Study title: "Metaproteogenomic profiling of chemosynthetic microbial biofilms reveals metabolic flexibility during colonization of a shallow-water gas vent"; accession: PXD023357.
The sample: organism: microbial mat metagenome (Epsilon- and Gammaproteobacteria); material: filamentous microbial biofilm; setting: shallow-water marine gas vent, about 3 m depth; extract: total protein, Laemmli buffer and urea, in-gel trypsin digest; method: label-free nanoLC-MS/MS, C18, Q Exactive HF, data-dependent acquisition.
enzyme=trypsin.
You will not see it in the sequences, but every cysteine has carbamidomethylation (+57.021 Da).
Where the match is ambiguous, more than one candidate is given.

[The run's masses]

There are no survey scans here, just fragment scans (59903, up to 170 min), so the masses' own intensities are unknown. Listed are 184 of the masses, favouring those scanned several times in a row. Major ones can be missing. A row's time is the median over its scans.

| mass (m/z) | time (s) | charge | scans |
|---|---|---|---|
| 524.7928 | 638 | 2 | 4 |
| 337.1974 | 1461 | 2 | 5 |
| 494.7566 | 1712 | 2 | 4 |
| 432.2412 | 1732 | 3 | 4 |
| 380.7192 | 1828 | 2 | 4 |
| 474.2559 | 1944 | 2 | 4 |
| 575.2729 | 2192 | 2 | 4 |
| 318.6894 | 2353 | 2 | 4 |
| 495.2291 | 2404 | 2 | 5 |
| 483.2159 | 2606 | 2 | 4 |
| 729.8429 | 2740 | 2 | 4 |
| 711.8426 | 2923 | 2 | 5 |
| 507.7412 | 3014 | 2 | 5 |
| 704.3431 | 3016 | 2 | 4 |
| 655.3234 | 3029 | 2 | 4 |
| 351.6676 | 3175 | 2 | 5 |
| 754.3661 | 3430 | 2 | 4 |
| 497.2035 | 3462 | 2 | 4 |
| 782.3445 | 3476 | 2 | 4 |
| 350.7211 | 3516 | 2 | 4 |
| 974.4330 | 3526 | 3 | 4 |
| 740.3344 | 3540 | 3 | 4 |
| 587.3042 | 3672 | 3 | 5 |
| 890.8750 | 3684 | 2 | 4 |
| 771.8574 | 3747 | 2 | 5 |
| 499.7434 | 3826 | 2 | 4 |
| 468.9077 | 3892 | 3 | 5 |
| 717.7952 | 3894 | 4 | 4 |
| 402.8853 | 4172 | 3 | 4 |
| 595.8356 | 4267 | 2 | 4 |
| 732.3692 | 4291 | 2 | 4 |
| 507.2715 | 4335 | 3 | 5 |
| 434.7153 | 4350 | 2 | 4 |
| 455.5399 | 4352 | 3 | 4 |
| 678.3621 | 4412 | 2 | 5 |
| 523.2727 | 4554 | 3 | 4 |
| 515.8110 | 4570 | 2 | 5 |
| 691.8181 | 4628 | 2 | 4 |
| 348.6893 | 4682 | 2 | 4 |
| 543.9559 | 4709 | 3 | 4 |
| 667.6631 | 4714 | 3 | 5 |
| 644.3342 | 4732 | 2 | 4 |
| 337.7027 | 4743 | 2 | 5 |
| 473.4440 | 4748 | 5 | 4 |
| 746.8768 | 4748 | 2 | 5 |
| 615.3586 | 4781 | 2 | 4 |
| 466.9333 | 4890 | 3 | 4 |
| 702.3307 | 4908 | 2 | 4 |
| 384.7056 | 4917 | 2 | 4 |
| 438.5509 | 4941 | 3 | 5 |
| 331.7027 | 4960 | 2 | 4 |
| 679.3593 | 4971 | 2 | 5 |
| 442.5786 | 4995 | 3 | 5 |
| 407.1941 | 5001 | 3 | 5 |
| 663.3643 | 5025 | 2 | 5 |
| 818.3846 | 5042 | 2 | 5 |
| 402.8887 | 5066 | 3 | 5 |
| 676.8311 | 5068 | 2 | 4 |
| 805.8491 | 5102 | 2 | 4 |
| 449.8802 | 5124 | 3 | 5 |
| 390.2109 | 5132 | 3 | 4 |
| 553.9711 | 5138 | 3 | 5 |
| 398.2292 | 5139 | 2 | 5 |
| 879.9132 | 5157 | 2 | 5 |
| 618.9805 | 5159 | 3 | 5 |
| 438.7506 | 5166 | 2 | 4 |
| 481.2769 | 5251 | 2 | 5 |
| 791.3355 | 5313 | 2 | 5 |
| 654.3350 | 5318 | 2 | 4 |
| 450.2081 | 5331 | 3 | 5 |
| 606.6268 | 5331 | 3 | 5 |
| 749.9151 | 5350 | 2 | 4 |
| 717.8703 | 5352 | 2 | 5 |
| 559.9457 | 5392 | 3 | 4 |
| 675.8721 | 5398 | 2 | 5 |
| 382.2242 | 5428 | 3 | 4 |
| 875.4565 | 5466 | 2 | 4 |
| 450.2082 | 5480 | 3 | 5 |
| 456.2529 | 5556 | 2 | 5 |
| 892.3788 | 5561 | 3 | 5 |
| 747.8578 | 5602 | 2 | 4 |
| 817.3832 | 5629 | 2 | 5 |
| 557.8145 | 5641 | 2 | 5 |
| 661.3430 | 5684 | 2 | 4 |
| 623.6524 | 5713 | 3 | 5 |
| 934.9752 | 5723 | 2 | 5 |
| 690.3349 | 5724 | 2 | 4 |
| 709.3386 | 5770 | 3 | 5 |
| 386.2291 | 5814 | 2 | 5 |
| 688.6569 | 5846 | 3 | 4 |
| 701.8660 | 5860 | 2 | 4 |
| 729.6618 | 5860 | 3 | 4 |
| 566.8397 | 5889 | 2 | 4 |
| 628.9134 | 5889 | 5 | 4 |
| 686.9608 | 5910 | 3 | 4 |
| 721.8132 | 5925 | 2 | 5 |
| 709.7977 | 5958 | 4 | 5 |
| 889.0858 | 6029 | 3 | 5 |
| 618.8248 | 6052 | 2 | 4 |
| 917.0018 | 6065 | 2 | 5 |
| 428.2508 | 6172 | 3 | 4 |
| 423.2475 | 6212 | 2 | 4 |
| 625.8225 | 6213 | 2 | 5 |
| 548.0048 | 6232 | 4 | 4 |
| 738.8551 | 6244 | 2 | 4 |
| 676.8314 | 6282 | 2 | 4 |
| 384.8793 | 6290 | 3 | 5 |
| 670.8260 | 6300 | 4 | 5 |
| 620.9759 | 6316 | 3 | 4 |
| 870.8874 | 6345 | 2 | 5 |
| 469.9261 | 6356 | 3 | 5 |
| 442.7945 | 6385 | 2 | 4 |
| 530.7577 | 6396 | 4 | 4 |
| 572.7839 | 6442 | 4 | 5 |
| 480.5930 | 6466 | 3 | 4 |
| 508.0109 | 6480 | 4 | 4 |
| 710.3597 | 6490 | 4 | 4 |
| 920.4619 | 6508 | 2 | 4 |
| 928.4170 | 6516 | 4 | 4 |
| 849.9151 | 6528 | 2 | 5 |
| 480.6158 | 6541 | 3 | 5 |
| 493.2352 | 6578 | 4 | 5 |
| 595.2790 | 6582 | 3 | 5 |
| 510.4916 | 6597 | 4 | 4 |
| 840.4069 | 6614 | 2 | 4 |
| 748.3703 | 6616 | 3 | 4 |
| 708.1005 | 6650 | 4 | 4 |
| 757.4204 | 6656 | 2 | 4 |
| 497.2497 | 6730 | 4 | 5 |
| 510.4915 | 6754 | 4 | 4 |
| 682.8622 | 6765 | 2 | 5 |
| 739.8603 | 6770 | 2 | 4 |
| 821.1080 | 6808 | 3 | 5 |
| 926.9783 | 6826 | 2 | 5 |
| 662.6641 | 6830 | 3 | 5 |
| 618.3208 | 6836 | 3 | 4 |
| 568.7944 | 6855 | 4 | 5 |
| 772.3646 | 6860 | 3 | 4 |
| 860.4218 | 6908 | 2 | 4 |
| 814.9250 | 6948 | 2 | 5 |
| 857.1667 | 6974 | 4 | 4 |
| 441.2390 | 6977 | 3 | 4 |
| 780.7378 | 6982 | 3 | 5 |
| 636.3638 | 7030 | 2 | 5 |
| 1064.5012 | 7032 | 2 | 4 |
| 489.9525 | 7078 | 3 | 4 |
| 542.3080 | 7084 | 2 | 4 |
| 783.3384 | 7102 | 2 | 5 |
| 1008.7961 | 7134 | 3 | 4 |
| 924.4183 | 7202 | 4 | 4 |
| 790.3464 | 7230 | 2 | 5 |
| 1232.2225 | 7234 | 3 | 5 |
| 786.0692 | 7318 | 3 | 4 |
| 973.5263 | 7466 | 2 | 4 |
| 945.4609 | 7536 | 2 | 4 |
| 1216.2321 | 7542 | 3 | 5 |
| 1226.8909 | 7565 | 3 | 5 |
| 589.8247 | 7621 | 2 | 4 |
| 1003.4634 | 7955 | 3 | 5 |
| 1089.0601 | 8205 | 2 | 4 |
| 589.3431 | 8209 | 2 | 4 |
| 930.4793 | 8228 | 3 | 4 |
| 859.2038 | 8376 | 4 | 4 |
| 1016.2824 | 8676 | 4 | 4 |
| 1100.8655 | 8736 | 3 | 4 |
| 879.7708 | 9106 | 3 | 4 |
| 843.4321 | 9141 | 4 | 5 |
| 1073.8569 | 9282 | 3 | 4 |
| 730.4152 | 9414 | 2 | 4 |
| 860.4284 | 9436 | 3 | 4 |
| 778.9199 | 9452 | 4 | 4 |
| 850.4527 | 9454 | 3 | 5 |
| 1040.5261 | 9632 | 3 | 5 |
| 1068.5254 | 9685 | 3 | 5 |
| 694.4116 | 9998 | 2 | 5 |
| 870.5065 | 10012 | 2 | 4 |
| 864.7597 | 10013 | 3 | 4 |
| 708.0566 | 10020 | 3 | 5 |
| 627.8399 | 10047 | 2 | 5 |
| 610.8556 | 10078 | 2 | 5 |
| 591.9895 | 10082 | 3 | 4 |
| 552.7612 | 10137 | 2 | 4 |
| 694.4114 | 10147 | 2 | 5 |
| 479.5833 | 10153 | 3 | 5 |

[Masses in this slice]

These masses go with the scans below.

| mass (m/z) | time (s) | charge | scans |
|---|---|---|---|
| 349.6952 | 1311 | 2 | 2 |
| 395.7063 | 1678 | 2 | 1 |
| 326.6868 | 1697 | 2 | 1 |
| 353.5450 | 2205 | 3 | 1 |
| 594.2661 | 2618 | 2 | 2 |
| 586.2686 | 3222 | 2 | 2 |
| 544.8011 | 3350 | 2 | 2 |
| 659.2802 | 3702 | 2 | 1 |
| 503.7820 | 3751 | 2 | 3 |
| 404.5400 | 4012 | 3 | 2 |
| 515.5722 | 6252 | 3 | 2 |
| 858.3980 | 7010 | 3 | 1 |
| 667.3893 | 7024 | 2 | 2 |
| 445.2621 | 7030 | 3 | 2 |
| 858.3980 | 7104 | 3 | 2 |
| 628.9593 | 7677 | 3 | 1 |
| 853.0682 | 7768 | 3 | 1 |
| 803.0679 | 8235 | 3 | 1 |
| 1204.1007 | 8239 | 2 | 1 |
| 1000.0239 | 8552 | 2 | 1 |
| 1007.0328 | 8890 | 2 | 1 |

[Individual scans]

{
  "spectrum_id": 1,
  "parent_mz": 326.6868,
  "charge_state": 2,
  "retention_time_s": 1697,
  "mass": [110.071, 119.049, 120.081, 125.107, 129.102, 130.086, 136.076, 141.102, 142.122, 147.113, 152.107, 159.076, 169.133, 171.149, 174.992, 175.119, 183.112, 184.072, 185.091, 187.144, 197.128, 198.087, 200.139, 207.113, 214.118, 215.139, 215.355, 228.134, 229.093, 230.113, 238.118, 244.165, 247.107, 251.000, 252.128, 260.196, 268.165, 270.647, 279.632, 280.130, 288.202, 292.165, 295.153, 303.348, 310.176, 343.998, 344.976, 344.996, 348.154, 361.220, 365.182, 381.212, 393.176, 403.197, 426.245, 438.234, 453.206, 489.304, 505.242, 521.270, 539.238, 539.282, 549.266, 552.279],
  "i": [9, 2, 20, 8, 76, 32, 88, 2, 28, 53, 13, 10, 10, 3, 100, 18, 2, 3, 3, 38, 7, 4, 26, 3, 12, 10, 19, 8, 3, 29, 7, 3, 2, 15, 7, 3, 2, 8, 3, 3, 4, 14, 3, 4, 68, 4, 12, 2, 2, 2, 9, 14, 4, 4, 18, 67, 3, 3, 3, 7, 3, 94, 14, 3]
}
Proposed sequence: unknown

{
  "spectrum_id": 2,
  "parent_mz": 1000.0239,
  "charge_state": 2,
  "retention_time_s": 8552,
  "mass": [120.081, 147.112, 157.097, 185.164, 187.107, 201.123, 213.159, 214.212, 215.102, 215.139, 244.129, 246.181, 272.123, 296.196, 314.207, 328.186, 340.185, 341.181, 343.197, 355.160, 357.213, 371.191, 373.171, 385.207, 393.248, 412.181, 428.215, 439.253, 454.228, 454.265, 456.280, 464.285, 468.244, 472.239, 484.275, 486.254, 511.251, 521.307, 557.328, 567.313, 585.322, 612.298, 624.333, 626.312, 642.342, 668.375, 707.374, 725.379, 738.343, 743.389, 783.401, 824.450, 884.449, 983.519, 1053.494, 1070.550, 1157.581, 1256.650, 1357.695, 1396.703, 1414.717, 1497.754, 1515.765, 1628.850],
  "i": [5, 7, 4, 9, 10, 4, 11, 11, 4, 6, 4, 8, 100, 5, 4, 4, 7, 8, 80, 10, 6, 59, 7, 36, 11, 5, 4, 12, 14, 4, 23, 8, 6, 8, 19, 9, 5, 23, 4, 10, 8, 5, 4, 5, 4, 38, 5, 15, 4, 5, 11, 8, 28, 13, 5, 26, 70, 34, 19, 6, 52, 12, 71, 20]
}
Proposed sequence: VGDVITGTVSSVTDFGAFVK
ID confidence: 99%
Labelled peaks:
Imm-F	120.081
y1+	147.112
b2+	157.097
VI-CO internal	185.164
VS internal	187.107
TV internal	201.123
VI internal	213.159
DV internal	215.102
IT internal	215.139
a3+	244.129
y2+	246.181
b3+	272.123
VIT-H2O internal	296.196
VIT internal	314.207
DVI internal	328.186
a4+	343.197
b4+	371.191
GDVI internal	385.207
y3+	393.248
a5+	456.280
y4+	464.285
b5+	484.275
y5+	521.307
a6+	557.328
b6-H2O+	567.313
b6+	585.322
b7-H2O+	624.333
b7+	642.342
y6+	668.375
b8-H2O+	725.379
b8+	743.389
y7+	783.401
b9-H2O+	824.450
y8+	884.449
y9+	983.519
y10+	1070.550
y11+	1157.581
y12+	1256.650
y13+	1357.695
y14-H2O+	1396.703
y14+	1414.717
y15-H2O+	1497.754
y15+	1515.765
y16+	1628.850

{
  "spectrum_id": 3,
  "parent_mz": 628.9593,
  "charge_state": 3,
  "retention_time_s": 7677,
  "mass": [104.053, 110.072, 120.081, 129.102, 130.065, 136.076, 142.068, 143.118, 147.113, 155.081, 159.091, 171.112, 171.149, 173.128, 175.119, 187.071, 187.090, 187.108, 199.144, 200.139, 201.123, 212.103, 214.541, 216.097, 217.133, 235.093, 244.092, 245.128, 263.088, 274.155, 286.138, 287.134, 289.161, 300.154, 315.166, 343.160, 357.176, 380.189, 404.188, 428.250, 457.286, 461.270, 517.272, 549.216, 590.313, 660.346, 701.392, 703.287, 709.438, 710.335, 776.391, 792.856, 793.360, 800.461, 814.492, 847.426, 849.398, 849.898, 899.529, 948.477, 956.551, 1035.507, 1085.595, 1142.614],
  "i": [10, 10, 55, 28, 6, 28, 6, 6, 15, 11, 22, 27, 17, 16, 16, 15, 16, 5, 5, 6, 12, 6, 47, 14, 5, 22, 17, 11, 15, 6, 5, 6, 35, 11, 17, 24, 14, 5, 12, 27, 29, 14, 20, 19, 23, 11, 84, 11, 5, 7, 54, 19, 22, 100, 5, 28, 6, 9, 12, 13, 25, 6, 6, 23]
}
Proposed sequence: MM[Oxidation]AQAPGFSTAWENSLK
ID confidence: 55%
Not ruled out: M[Oxidation]MAQAPGFSTAWENSLK [40%]
Too few site-determining ions to place the modification firmly.
Labelled peaks, taking the likeliest candidate:
Imm-M	104.053
Imm-F	120.081
y1-H2O+	129.102
y1+	147.113
Imm-W	159.091
NSL internal	315.166
y6-NH3++	380.189
y4+	461.270
b5+	549.216
y5+	590.313
b7+	703.287
y6+	776.391
y7+	847.426
y8+	948.477
y9+	1035.507

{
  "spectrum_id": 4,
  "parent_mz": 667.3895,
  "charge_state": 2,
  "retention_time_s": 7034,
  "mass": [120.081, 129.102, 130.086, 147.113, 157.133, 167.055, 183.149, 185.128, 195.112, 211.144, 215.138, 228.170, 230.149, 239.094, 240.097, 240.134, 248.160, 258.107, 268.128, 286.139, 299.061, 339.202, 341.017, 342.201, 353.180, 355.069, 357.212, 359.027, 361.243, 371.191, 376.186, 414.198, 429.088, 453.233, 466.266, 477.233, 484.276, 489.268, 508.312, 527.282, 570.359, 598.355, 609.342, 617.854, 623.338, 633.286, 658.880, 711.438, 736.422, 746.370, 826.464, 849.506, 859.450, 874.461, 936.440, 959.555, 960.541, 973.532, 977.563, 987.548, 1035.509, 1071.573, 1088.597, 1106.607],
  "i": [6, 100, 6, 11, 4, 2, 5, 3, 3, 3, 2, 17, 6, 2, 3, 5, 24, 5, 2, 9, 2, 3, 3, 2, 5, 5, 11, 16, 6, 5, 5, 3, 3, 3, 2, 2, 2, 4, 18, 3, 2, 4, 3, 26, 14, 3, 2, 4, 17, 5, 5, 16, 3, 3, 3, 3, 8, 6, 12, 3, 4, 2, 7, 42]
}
Proposed sequence: VKEQLIDFITK
ID confidence: 99%
Labelled peaks:
Imm-F	120.081
y1-H2O+	129.102
y1-NH3+	130.086
y1+	147.113
b2-NH3+	211.144
IT internal	215.138
b2+	228.170
y2-H2O+	230.149
EQ-H2O internal	240.097
y2+	248.160
EQ internal	258.107
b3-H2O+	339.202
LID internal	342.201
EQL-H2O internal	353.180
b3+	357.212
y3+	361.243
EQL internal	371.191
IDF internal	376.186
DFIT internal	477.233
EQLI internal	484.276
LIDF internal	489.268
y4+	508.312
a5+	570.359
b5+	598.355
y10-NH3++	609.342
y10++	617.854
y5+	623.338
prec-NH3++	658.880
b6+	711.438
y6+	736.422
b7+	826.464
y7+	849.506
y8-H2O+	959.555
y8-NH3+	960.541
b8+	973.532
y8+	977.563
y9-H2O+	1088.597
y9+	1106.607

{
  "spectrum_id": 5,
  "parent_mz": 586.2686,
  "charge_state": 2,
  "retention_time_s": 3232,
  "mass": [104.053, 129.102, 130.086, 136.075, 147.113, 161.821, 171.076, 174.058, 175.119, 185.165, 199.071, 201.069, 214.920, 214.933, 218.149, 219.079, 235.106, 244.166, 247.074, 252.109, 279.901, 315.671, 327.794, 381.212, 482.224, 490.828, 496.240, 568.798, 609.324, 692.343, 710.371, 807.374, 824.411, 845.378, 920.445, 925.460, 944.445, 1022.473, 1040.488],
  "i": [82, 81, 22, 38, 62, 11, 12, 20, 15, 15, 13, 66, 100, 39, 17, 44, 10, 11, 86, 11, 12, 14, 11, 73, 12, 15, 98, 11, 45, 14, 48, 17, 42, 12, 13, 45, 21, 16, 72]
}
Proposed sequence: MDTNTIDYAK
ID confidence: 99%
Labelled peaks:
Imm-M	104.053
y1-H2O+	129.102
y1-NH3+	130.086
Imm-Y	136.075
y1+	147.113
y2+	218.149
a2+	219.079
YA internal	235.106
b2+	247.074
y3+	381.212
y4+	496.240
y5+	609.324
y6+	710.371
y7+	824.411
y8+	925.460
y9-H2O+	1022.473
y9+	1040.488

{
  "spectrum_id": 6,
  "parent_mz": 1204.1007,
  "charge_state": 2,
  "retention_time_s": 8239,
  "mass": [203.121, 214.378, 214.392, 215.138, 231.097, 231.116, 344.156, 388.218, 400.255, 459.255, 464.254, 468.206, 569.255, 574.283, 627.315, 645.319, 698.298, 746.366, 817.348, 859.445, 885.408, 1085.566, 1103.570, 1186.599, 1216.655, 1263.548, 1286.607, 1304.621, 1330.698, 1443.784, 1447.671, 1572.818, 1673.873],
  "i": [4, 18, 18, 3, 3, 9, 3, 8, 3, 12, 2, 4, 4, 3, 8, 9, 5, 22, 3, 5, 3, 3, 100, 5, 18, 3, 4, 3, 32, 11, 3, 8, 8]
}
Proposed sequence: ELSSSTETEINLPFITADASGPK
ID confidence: 99%
Labelled peaks:
a2+	215.138
TE internal	231.097
y4+	388.218
y5+	459.255
y6+	574.283
y7+	645.319
y8+	746.366
b8-H2O+	817.348
y9+	859.445
y11-H2O+	1085.566
y11+	1103.570
y12+	1216.655
b12-H2O+	1286.607
b12+	1304.621
y13+	1330.698
y14+	1443.784
y15+	1572.818
y16+	1673.873

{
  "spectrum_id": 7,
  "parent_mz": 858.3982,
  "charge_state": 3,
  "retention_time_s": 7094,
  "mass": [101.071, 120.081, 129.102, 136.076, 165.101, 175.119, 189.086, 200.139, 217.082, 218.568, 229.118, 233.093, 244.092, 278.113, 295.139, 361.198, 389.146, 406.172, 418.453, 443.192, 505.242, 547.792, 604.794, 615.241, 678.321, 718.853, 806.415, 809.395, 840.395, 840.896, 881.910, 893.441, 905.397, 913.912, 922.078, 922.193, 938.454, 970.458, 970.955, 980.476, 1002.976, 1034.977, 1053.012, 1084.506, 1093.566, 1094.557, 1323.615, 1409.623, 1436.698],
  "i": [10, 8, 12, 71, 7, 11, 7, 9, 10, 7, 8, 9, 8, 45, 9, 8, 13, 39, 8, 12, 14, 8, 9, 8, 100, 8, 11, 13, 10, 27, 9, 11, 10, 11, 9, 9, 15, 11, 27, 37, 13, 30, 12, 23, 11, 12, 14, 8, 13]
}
Proposed sequence: YNQVEM[Oxidation]LNQIDDLSSKPNYER as its M+1 isotope
ID confidence: 90%
Labelled peaks:
Imm-Q	101.071
Imm-Y	136.076
y1+	175.119
VE internal	229.118
b2+	278.113
b3-NH3+	389.146
b3+	406.172
b4+	505.242
y10++	604.794
y5+	678.321
y12++	718.853
y6+	806.415
y7+	893.441
y8+	980.476
y9+	1093.566
y11+	1323.615
y12+	1436.698

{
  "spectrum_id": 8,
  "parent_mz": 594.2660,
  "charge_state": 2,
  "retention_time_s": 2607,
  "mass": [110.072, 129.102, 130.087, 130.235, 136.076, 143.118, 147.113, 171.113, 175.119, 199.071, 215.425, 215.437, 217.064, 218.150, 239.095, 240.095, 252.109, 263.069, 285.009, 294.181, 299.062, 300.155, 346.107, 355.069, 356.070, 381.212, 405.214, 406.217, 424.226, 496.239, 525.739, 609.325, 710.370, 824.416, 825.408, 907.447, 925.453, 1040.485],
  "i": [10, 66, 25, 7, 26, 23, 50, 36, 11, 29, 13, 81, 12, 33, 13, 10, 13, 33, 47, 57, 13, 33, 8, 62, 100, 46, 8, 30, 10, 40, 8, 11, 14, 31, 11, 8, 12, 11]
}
Relative to scan 5, the neutral mass is about 15.99 Da heavier. Recurring here: scan 5's y2+, y3+, y4+, y5+, y6+, y7+, y8+ and y9+. Shifted by that mass: that scan's b2+ to 263.069.
Proposed sequence: M[Oxidation]DTNTIDYAK
ID confidence: 99%
Labelled peaks:
y1-H2O+	129.102
y1-NH3+	130.087
Imm-Y	136.076
y1+	147.113
b2-CH4SO+	199.071
y2+	218.150
b2+	263.069
b3-H2O+	346.107
y3+	381.212
y4+	496.239
y5+	609.325
y6+	710.370
y7+	824.416
y8-H2O+	907.447
y8+	925.453
y9+	1040.485

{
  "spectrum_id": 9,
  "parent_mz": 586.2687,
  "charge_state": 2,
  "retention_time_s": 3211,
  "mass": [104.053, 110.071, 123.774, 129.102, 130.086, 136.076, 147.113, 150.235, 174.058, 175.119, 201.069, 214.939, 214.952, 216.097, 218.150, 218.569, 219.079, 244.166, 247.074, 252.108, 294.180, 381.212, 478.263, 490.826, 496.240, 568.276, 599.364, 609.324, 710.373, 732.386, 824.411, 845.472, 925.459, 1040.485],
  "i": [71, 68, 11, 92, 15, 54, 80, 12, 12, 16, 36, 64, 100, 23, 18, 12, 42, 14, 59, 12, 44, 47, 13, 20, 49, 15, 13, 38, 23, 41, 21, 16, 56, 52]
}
The same precursor as scan 5 and at about the same time. Recurring here: that scan's y2+, y3+, y4+, y5+, y6+, y7+, y8+ and y9+.
Proposed sequence: MDTNTIDYAK
ID confidence: 99%
Labelled peaks:
Imm-M	104.053
y1-H2O+	129.102
y1-NH3+	130.086
Imm-Y	136.076
y1+	147.113
TN internal	216.097
y2+	218.150
a2+	219.079
b2+	247.074
y3+	381.212
y4+	496.240
y5+	609.324
y6+	710.373
y7+	824.411
y8+	925.459
y9+	1040.485

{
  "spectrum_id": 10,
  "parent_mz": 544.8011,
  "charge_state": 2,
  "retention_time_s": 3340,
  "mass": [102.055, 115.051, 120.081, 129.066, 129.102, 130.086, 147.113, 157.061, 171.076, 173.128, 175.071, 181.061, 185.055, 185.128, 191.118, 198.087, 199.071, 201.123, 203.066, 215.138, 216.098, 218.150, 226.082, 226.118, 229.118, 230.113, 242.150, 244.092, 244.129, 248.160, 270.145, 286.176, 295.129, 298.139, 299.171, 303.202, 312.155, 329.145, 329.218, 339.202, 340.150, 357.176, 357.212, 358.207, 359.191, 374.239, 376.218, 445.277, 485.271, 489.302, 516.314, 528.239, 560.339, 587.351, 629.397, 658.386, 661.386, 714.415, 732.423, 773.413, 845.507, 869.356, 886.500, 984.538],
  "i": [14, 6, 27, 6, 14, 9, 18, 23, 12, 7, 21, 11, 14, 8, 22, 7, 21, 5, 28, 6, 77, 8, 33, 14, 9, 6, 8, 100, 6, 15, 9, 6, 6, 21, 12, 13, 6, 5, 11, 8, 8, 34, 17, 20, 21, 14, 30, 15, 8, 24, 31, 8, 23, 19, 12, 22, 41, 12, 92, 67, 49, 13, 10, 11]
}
Proposed sequence: NEIATAIQTK
ID confidence: 99%
Labelled peaks:
Imm-E	102.055
y1-H2O+	129.102
y1-NH3+	130.086
y1+	147.113
IA internal	185.128
a2+	216.098
b2-H2O+	226.082
ATA-H2O internal	226.118
QT internal	230.113
IQ internal	242.150
b2+	244.092
ATA internal	244.129
y2+	248.160
IAT internal	286.176
b3-NH3+	340.150
b3+	357.176
IATA internal	357.212
y3-H2O+	358.207
y3-NH3+	359.191
y3+	376.218
y4+	489.302
y5+	560.339
y6+	661.386
y7-H2O+	714.415
y7+	732.423
y8+	845.507
Likely interfering peptide: DSIDAAAAAGVK (2+, m/z 544.78): b2+ 203.066, y3+ 303.202, y4+ 374.239, y5+ 445.277, y6+ 516.314, y7+ 587.351, y8+ 658.386, y9+ 773.413, y10+ 886.500

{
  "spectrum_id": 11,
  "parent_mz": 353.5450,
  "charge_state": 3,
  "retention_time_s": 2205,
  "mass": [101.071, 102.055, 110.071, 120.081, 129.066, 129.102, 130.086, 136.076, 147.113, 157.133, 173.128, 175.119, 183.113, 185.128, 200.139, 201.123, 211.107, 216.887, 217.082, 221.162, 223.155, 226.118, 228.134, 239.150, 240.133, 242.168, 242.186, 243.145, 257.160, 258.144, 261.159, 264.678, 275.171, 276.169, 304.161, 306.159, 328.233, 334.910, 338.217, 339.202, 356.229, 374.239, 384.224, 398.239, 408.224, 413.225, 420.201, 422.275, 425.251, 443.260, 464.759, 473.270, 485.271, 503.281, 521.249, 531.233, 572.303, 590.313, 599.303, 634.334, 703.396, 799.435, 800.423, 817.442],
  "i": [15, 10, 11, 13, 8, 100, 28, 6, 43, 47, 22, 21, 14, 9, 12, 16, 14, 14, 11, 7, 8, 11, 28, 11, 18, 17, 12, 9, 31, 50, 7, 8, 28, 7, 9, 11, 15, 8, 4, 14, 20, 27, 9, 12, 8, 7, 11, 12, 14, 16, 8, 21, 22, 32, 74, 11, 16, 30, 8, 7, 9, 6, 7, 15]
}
Proposed sequence: IKNLSEVQK
ID confidence: 99%
Labelled peaks:
Imm-Q	101.071
Imm-E	102.055
y1-H2O+	129.102
y1-NH3+	130.086
y1+	147.113
b2+	242.186
y2-H2O+	257.160
y2-NH3+	258.144
y2+	275.171
a3+	328.233
b3-H2O+	338.217
b3-NH3+	339.202
b3+	356.229
y3+	374.239
KNLS internal	443.260
y8-NH3++	464.759
y8++	473.270
y4-H2O+	485.271
y4+	503.281
y5-H2O+	572.303
y5+	590.313
y6+	703.396
y7-H2O+	799.435
y7+	817.442

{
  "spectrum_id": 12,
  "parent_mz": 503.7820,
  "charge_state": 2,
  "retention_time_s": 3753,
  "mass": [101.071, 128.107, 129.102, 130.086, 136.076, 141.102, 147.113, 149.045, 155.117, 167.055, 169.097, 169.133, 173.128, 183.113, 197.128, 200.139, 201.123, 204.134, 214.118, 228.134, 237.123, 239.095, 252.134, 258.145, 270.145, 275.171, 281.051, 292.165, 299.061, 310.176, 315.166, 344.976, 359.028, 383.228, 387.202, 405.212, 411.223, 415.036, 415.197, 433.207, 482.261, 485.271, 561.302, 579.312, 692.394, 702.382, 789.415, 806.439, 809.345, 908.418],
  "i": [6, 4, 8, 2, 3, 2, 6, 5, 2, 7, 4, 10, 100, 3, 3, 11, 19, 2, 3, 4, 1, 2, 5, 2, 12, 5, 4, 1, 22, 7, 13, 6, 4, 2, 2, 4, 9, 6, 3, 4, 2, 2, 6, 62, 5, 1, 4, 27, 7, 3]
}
Proposed sequence: TVNIPATYK
ID confidence: 99%
Labelled peaks:
y1-H2O+	129.102
y1-NH3+	130.086
Imm-Y	136.076
PA-CO internal	141.102
y1+	147.113
PA internal	169.097
a2+	173.128
b2-H2O+	183.113
NI-CO internal	200.139
b2+	201.123
VN internal	214.118
NI internal	228.134
PAT-H2O internal	252.134
PAT internal	270.145
y2-H2O+	292.165
y2+	310.176
b3+	315.166
IPAT internal	383.228
y3+	411.223
PATY internal	433.207
y4+	482.261
y5-H2O+	561.302
y5+	579.312
y6+	692.394
y7-NH3+	789.415
y7+	806.439

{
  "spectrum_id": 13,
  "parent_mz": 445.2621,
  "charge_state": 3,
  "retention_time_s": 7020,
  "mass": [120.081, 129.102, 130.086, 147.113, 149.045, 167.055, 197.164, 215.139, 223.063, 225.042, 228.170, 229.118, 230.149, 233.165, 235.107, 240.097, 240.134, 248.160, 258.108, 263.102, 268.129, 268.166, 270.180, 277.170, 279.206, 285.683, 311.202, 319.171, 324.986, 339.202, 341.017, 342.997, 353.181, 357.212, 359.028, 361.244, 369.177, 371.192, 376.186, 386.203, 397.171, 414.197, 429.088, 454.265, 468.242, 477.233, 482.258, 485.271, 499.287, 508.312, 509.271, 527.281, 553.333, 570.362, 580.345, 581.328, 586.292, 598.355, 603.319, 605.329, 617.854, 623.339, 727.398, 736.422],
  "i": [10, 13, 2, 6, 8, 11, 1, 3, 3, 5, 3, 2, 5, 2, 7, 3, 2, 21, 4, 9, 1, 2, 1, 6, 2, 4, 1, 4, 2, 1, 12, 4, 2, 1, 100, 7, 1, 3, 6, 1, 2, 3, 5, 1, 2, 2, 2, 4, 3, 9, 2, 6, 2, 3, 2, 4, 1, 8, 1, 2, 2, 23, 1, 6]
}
Same neutral mass as scan 4, in a different charge state and at about the same time. Shared peaks include scan 4's b5+, y1+, y2+, y3+, y4+, y5+, y6+ and y10++.
Proposed sequence: VKEQLIDFITK
ID confidence: 99%
Labelled peaks:
Imm-F	120.081
y1-H2O+	129.102
y1-NH3+	130.086
y1+	147.113
b2+	228.170
y2-H2O+	230.149
y2+	248.160
b3-H2O+	339.202
EQL-H2O internal	353.181
b3+	357.212
y3+	361.244
EQL internal	371.192
IDF internal	376.186
KEQ internal	386.203
b4-NH3+	468.242
DFIT internal	477.233
b4+	485.271
KEQL internal	499.287
y4+	508.312
a5+	570.362
b5-H2O+	580.345
b5-NH3+	581.328
b5+	598.355
y5-H2O+	605.329
y10++	617.854
y5+	623.339
y6+	736.422

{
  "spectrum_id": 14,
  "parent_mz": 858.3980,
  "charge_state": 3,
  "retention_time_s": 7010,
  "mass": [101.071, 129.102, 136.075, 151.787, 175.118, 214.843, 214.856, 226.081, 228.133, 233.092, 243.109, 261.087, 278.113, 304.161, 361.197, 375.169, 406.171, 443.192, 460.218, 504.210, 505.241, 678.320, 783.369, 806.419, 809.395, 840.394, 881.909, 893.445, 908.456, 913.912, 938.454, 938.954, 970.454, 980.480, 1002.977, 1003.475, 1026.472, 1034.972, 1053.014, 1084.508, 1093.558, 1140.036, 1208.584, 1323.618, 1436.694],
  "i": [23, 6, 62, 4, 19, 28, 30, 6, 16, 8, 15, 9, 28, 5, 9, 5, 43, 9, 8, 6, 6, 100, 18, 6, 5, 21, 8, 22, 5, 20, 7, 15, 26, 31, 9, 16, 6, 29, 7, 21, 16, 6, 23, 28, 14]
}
Proposed sequence: YNQVEM[Oxidation]LNQIDDLSSKPNYER as its M+1 isotope
ID confidence: 90%
Labelled peaks:
Imm-Q	101.071
Imm-Y	136.075
y1+	175.118
QV internal	228.133
NQ internal	243.109
b2-NH3+	261.087
b2+	278.113
y2+	304.161
M[Oxidation]LN internal	375.169
b3+	406.171
QVEM[Oxidation] internal	504.210
b4+	505.241
y5+	678.320
y6+	806.419
y7+	893.445
y8+	980.480
y9+	1093.558
y10+	1208.584
y11+	1323.618
y12+	1436.694

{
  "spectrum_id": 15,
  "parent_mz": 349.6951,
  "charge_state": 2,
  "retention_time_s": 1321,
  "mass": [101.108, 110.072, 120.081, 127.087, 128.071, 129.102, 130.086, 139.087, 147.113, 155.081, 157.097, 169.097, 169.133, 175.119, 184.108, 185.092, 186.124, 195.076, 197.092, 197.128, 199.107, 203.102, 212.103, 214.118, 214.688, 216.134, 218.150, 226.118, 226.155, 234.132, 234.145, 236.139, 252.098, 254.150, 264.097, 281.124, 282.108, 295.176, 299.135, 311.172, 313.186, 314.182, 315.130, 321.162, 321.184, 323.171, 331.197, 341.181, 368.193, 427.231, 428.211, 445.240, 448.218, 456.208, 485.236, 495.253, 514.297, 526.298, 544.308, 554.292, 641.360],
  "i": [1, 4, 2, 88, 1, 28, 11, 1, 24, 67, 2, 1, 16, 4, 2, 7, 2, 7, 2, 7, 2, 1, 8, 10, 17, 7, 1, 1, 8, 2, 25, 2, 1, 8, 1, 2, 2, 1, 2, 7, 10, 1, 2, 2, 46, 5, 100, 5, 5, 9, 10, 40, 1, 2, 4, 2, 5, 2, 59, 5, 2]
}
Proposed sequence: GPVNPSK
ID confidence: 99%
Labelled peaks:
Imm-K	101.108
a2+	127.087
y1-H2O+	129.102
y1-NH3+	130.086
y1+	147.113
b2+	155.081
PS-CO internal	157.097
PV-CO internal	169.133
NP-CO internal	184.108
PS internal	185.092
PV internal	197.128
NP internal	212.103
y4-H2O++	214.118
y2-H2O+	216.134
a3+	226.155
y2+	234.145
b3-H2O+	236.139
b3+	254.150
NPS-H2O internal	281.124
NPS internal	299.135
PVN internal	311.172
y3-H2O+	313.186
y6++	321.184
y3+	331.197
prec-NH3++	341.181
b4+	368.193
y4-H2O+	427.231
y4-NH3+	428.211
y4+	445.240
b5-NH3+	448.218
PVNPS internal	495.253
y5-H2O+	526.298
y5+	544.308
y6+	641.360

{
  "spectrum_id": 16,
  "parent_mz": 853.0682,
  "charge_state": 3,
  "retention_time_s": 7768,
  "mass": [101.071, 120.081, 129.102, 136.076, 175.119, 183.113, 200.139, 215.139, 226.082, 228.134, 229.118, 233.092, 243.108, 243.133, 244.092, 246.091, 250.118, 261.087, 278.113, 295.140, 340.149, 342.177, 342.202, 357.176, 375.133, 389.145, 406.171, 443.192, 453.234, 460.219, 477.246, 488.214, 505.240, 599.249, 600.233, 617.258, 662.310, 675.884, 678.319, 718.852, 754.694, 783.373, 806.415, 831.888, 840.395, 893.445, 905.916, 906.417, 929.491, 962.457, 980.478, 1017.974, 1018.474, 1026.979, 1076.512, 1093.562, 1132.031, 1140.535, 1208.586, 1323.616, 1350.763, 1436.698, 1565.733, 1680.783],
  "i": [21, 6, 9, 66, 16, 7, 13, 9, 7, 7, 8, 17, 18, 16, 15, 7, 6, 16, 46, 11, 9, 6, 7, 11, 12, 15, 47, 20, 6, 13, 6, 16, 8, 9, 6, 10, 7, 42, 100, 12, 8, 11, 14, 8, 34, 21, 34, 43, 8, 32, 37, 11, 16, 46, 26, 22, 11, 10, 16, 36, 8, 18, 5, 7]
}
Proposed sequence: YNQVEMLNQIDDLSSKPNYER as its M+1 isotope
ID confidence: 90%
Labelled peaks:
Imm-Q	101.071
Imm-Y	136.076
y1+	175.119
QV-CO internal	200.139
QV internal	228.134
VE internal	229.118
NQ internal	243.108
a2+	250.118
b2-NH3+	261.087
b2+	278.113
NQV internal	342.177
QVE internal	357.176
b3-NH3+	389.145
b3+	406.171
a4+	477.246
b4-NH3+	488.214
b4+	505.240
b5-NH3+	617.258
y11++	662.310
y5+	678.319
y12++	718.852
y6+	806.415
y7+	893.445
y8+	980.478
y17-NH3++	1017.974
y17-NH3++ 13C	1018.474
y9+	1093.562
y10+	1208.586
y11+	1323.616
y12+	1436.698

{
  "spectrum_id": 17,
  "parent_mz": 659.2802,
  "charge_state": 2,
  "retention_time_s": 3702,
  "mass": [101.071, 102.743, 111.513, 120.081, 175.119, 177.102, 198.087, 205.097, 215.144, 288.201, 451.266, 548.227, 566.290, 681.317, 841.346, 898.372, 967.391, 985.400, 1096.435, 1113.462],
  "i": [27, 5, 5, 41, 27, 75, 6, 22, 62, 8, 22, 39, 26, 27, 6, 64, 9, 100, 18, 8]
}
Proposed sequence: GFQSGCDDYIR
ID confidence: 99%
Labelled peaks:
Imm-Q	101.071
Imm-F	120.081
y1+	175.119
a2+	177.102
b2+	205.097
y2+	288.201
y3+	451.266
y9-H2O++	548.227
y4+	566.290
y5+	681.317
y6+	841.346
y7+	898.372
y8-H2O+	967.391
y8+	985.400
y9-NH3+	1096.435
y9+	1113.462

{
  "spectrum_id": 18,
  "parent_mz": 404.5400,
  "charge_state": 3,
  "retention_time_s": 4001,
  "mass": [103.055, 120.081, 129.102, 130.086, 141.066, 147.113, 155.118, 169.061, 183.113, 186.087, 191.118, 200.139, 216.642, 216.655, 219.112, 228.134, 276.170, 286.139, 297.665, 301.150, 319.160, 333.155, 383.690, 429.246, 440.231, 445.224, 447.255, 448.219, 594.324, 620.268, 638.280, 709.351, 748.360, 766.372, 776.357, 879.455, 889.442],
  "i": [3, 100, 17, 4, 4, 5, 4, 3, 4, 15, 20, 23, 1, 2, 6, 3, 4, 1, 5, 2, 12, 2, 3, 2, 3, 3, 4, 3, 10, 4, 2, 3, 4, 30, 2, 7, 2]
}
Proposed sequence: FANLGDFKGDK
ID confidence: 99%
Labelled peaks:
Imm-F	120.081
y1-H2O+	129.102
y1-NH3+	130.086
y1+	147.113
AN internal	186.087
a2+	191.118
NL-CO internal	200.139
b2+	219.112
NL internal	228.134
FK internal	276.170
LGD internal	286.139
y5++	297.665
y3-H2O+	301.150
y3+	319.160
b3+	333.155
y7++	383.690
y4-H2O+	429.246
y8++	440.231
y4+	447.255
GDFK internal	448.219
y5+	594.324
y6+	709.351
y7-H2O+	748.360
y7+	766.372
y8+	879.455

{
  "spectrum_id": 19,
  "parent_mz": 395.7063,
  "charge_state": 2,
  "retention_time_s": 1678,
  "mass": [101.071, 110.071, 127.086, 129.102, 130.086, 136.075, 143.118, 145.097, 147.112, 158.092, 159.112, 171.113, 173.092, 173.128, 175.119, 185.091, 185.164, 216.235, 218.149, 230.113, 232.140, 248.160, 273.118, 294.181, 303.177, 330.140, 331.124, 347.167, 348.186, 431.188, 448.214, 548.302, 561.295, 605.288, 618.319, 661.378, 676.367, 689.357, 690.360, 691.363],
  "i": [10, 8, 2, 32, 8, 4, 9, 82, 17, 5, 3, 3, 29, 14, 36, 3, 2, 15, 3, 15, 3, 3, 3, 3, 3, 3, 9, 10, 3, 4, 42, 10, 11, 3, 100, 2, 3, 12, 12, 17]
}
Proposed sequence: TAGITGDR
ID confidence: 99%
Labelled peaks:
GI-CO internal	143.118
a2+	145.097
y1-NH3+	158.092
GI internal	171.113
b2+	173.092
y1+	175.119
b3+	230.113
y2-NH3+	273.118
y3-NH3+	330.140
y3+	347.167
y4-NH3+	431.188
y4+	448.214
y5+	561.295
y6+	618.319
y7+	689.357

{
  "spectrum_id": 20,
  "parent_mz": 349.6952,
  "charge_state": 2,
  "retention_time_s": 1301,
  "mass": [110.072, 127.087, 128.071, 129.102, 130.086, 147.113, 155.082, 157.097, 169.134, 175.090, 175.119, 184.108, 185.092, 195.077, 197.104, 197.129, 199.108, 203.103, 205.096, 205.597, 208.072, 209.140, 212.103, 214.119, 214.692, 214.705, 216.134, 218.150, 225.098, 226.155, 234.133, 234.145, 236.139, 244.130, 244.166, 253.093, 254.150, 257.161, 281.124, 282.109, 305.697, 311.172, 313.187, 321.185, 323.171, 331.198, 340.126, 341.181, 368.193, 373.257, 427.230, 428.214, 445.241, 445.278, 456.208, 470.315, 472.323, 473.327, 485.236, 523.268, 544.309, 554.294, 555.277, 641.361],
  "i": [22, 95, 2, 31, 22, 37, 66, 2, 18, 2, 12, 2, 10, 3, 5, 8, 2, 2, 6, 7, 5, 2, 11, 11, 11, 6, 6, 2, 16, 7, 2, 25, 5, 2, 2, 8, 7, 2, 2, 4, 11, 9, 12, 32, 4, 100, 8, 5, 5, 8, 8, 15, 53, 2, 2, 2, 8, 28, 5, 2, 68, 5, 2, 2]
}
Same precursor as scan 15 and at about the same time. The peaks in common include that scan's b4+, y1+, y2+, y3+, y4+, y5+, y6+ and y6++.
Proposed sequence: GPVNPSK
ID confidence: 99%
Labelled peaks:
a2+	127.087
y1-H2O+	129.102
y1-NH3+	130.086
y1+	147.113
b2+	155.082
PS-CO internal	157.097
PV-CO internal	169.134
NP-CO internal	184.108
PS internal	185.092
PV internal	197.129
NP internal	212.103
y4-H2O++	214.119
y2-H2O+	216.134
a3+	226.155
y2+	234.145
b3-H2O+	236.139
b3+	254.150
PVN internal	311.172
y3-H2O+	313.187
y6++	321.185
y3+	331.198
prec-NH3++	341.181
b4+	368.193
y4-H2O+	427.230
y4-NH3+	428.214
y4+	445.241
y5+	544.309
y6+	641.361

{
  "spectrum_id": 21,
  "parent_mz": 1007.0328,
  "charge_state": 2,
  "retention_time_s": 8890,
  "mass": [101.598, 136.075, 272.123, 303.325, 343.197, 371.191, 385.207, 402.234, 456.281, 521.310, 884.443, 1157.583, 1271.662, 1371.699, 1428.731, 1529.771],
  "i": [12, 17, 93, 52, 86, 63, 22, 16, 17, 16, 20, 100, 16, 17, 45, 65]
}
Proposed sequence: no reliable match

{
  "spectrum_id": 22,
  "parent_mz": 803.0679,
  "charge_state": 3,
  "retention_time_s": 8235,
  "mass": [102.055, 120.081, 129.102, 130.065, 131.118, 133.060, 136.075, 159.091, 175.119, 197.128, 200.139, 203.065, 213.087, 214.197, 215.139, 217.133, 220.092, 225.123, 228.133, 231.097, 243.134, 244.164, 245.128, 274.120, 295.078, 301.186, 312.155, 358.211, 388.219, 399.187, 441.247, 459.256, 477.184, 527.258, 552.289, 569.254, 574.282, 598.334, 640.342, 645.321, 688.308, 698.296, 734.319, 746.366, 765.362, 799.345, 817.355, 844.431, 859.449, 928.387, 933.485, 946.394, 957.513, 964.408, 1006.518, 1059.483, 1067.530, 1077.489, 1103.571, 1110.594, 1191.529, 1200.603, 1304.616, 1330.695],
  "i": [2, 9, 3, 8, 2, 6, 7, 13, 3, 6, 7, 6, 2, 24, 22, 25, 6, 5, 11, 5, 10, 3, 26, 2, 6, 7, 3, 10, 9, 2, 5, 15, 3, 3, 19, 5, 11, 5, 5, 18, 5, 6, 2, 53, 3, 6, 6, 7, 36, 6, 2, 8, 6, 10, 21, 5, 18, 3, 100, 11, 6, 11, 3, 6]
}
The same neutral mass as scan 6, at another charge and at about the same time. The peaks in common include scan 6's y4+, y5+, y6+, y7+, y8+, y9+, y11+ and y13+.
Proposed sequence: ELSSSTETEINLPFITADASGPK
ID confidence: 99%
Labelled peaks:
a1+	102.055
Imm-F	120.081
y1-H2O+	129.102
IN-CO internal	200.139
TE-H2O internal	213.087
a2+	215.139
PF-CO internal	217.133
b2-H2O+	225.123
IN internal	228.133
TE internal	231.097
b2+	243.134
y2+	244.164
PF internal	245.128
y3+	301.186
b3-H2O+	312.155
LPF internal	358.211
y4+	388.219
b4-H2O+	399.187
y5-H2O+	441.247
y5+	459.256
y11++	552.289
y6+	574.282
y7+	645.321
b7+	734.319
y8+	746.366
b8-H2O+	817.355
y9+	859.449
b9-H2O+	946.394
b9+	964.408
y10+	1006.518
b10-H2O+	1059.483
b10+	1077.489
y11+	1103.571
b11+	1191.529
b12+	1304.616
y13+	1330.695

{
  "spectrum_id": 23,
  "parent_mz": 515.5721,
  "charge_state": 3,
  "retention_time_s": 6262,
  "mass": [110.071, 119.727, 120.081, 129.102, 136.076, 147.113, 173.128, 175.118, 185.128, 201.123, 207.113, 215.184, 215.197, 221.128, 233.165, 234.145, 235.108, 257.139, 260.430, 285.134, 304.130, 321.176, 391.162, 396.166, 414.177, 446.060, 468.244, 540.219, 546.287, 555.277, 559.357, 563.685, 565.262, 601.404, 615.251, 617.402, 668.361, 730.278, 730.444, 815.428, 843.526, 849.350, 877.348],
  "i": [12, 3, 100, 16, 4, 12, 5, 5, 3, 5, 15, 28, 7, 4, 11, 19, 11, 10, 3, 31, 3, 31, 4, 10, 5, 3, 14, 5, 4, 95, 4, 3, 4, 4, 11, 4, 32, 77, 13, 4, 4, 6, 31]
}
Proposed sequence: HFESGGDFLSFSSK
ID confidence: 99%
Labelled peaks:
Imm-H	110.071
Imm-F	120.081
y1-H2O+	129.102
y1+	147.113
LS-CO internal	173.128
LS internal	201.123
SF-CO internal	207.113
y2+	234.145
SF internal	235.108
a2+	257.139
b2+	285.134
y3+	321.176
b3-H2O+	396.166
b3+	414.177
y4+	468.244
b5-H2O+	540.219
y5+	555.277
b6+	615.251
y6+	668.361
b7+	730.278
y7+	815.428
a8+	849.350
b8+	877.348

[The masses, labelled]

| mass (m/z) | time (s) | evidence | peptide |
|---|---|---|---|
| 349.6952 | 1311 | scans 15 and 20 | GPVNPSK |
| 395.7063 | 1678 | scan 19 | TAGITGDR |
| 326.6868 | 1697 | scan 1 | no label |
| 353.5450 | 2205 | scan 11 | IKNLSEVQK |
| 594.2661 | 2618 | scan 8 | M[Oxidation]DTNTIDYAK |
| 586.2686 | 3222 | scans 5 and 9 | MDTNTIDYAK |
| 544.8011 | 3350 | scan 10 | NEIATAIQTK |
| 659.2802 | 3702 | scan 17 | GFQSGCDDYIR |
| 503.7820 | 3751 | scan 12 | TVNIPATYK |
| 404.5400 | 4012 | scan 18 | FANLGDFKGDK |
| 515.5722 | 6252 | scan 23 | HFESGGDFLSFSSK |
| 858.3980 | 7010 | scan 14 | YNQVEM[Oxidation]LNQIDDLSSKPNYER as its M+1 isotope |
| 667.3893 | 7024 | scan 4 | VKEQLIDFITK |
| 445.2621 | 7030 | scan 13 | VKEQLIDFITK |
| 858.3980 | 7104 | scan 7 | YNQVEM[Oxidation]LNQIDDLSSKPNYER as its M+1 isotope |
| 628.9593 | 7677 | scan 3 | MM[Oxidation]AQAPGFSTAWENSLK (site uncertain) |
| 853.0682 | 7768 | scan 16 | YNQVEMLNQIDDLSSKPNYER as its M+1 isotope |
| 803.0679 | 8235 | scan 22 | ELSSSTETEINLPFITADASGPK |
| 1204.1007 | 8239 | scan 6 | ELSSSTETEINLPFITADASGPK |
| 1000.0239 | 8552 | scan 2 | VGDVITGTVSSVTDFGAFVK |
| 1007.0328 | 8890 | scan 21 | no label |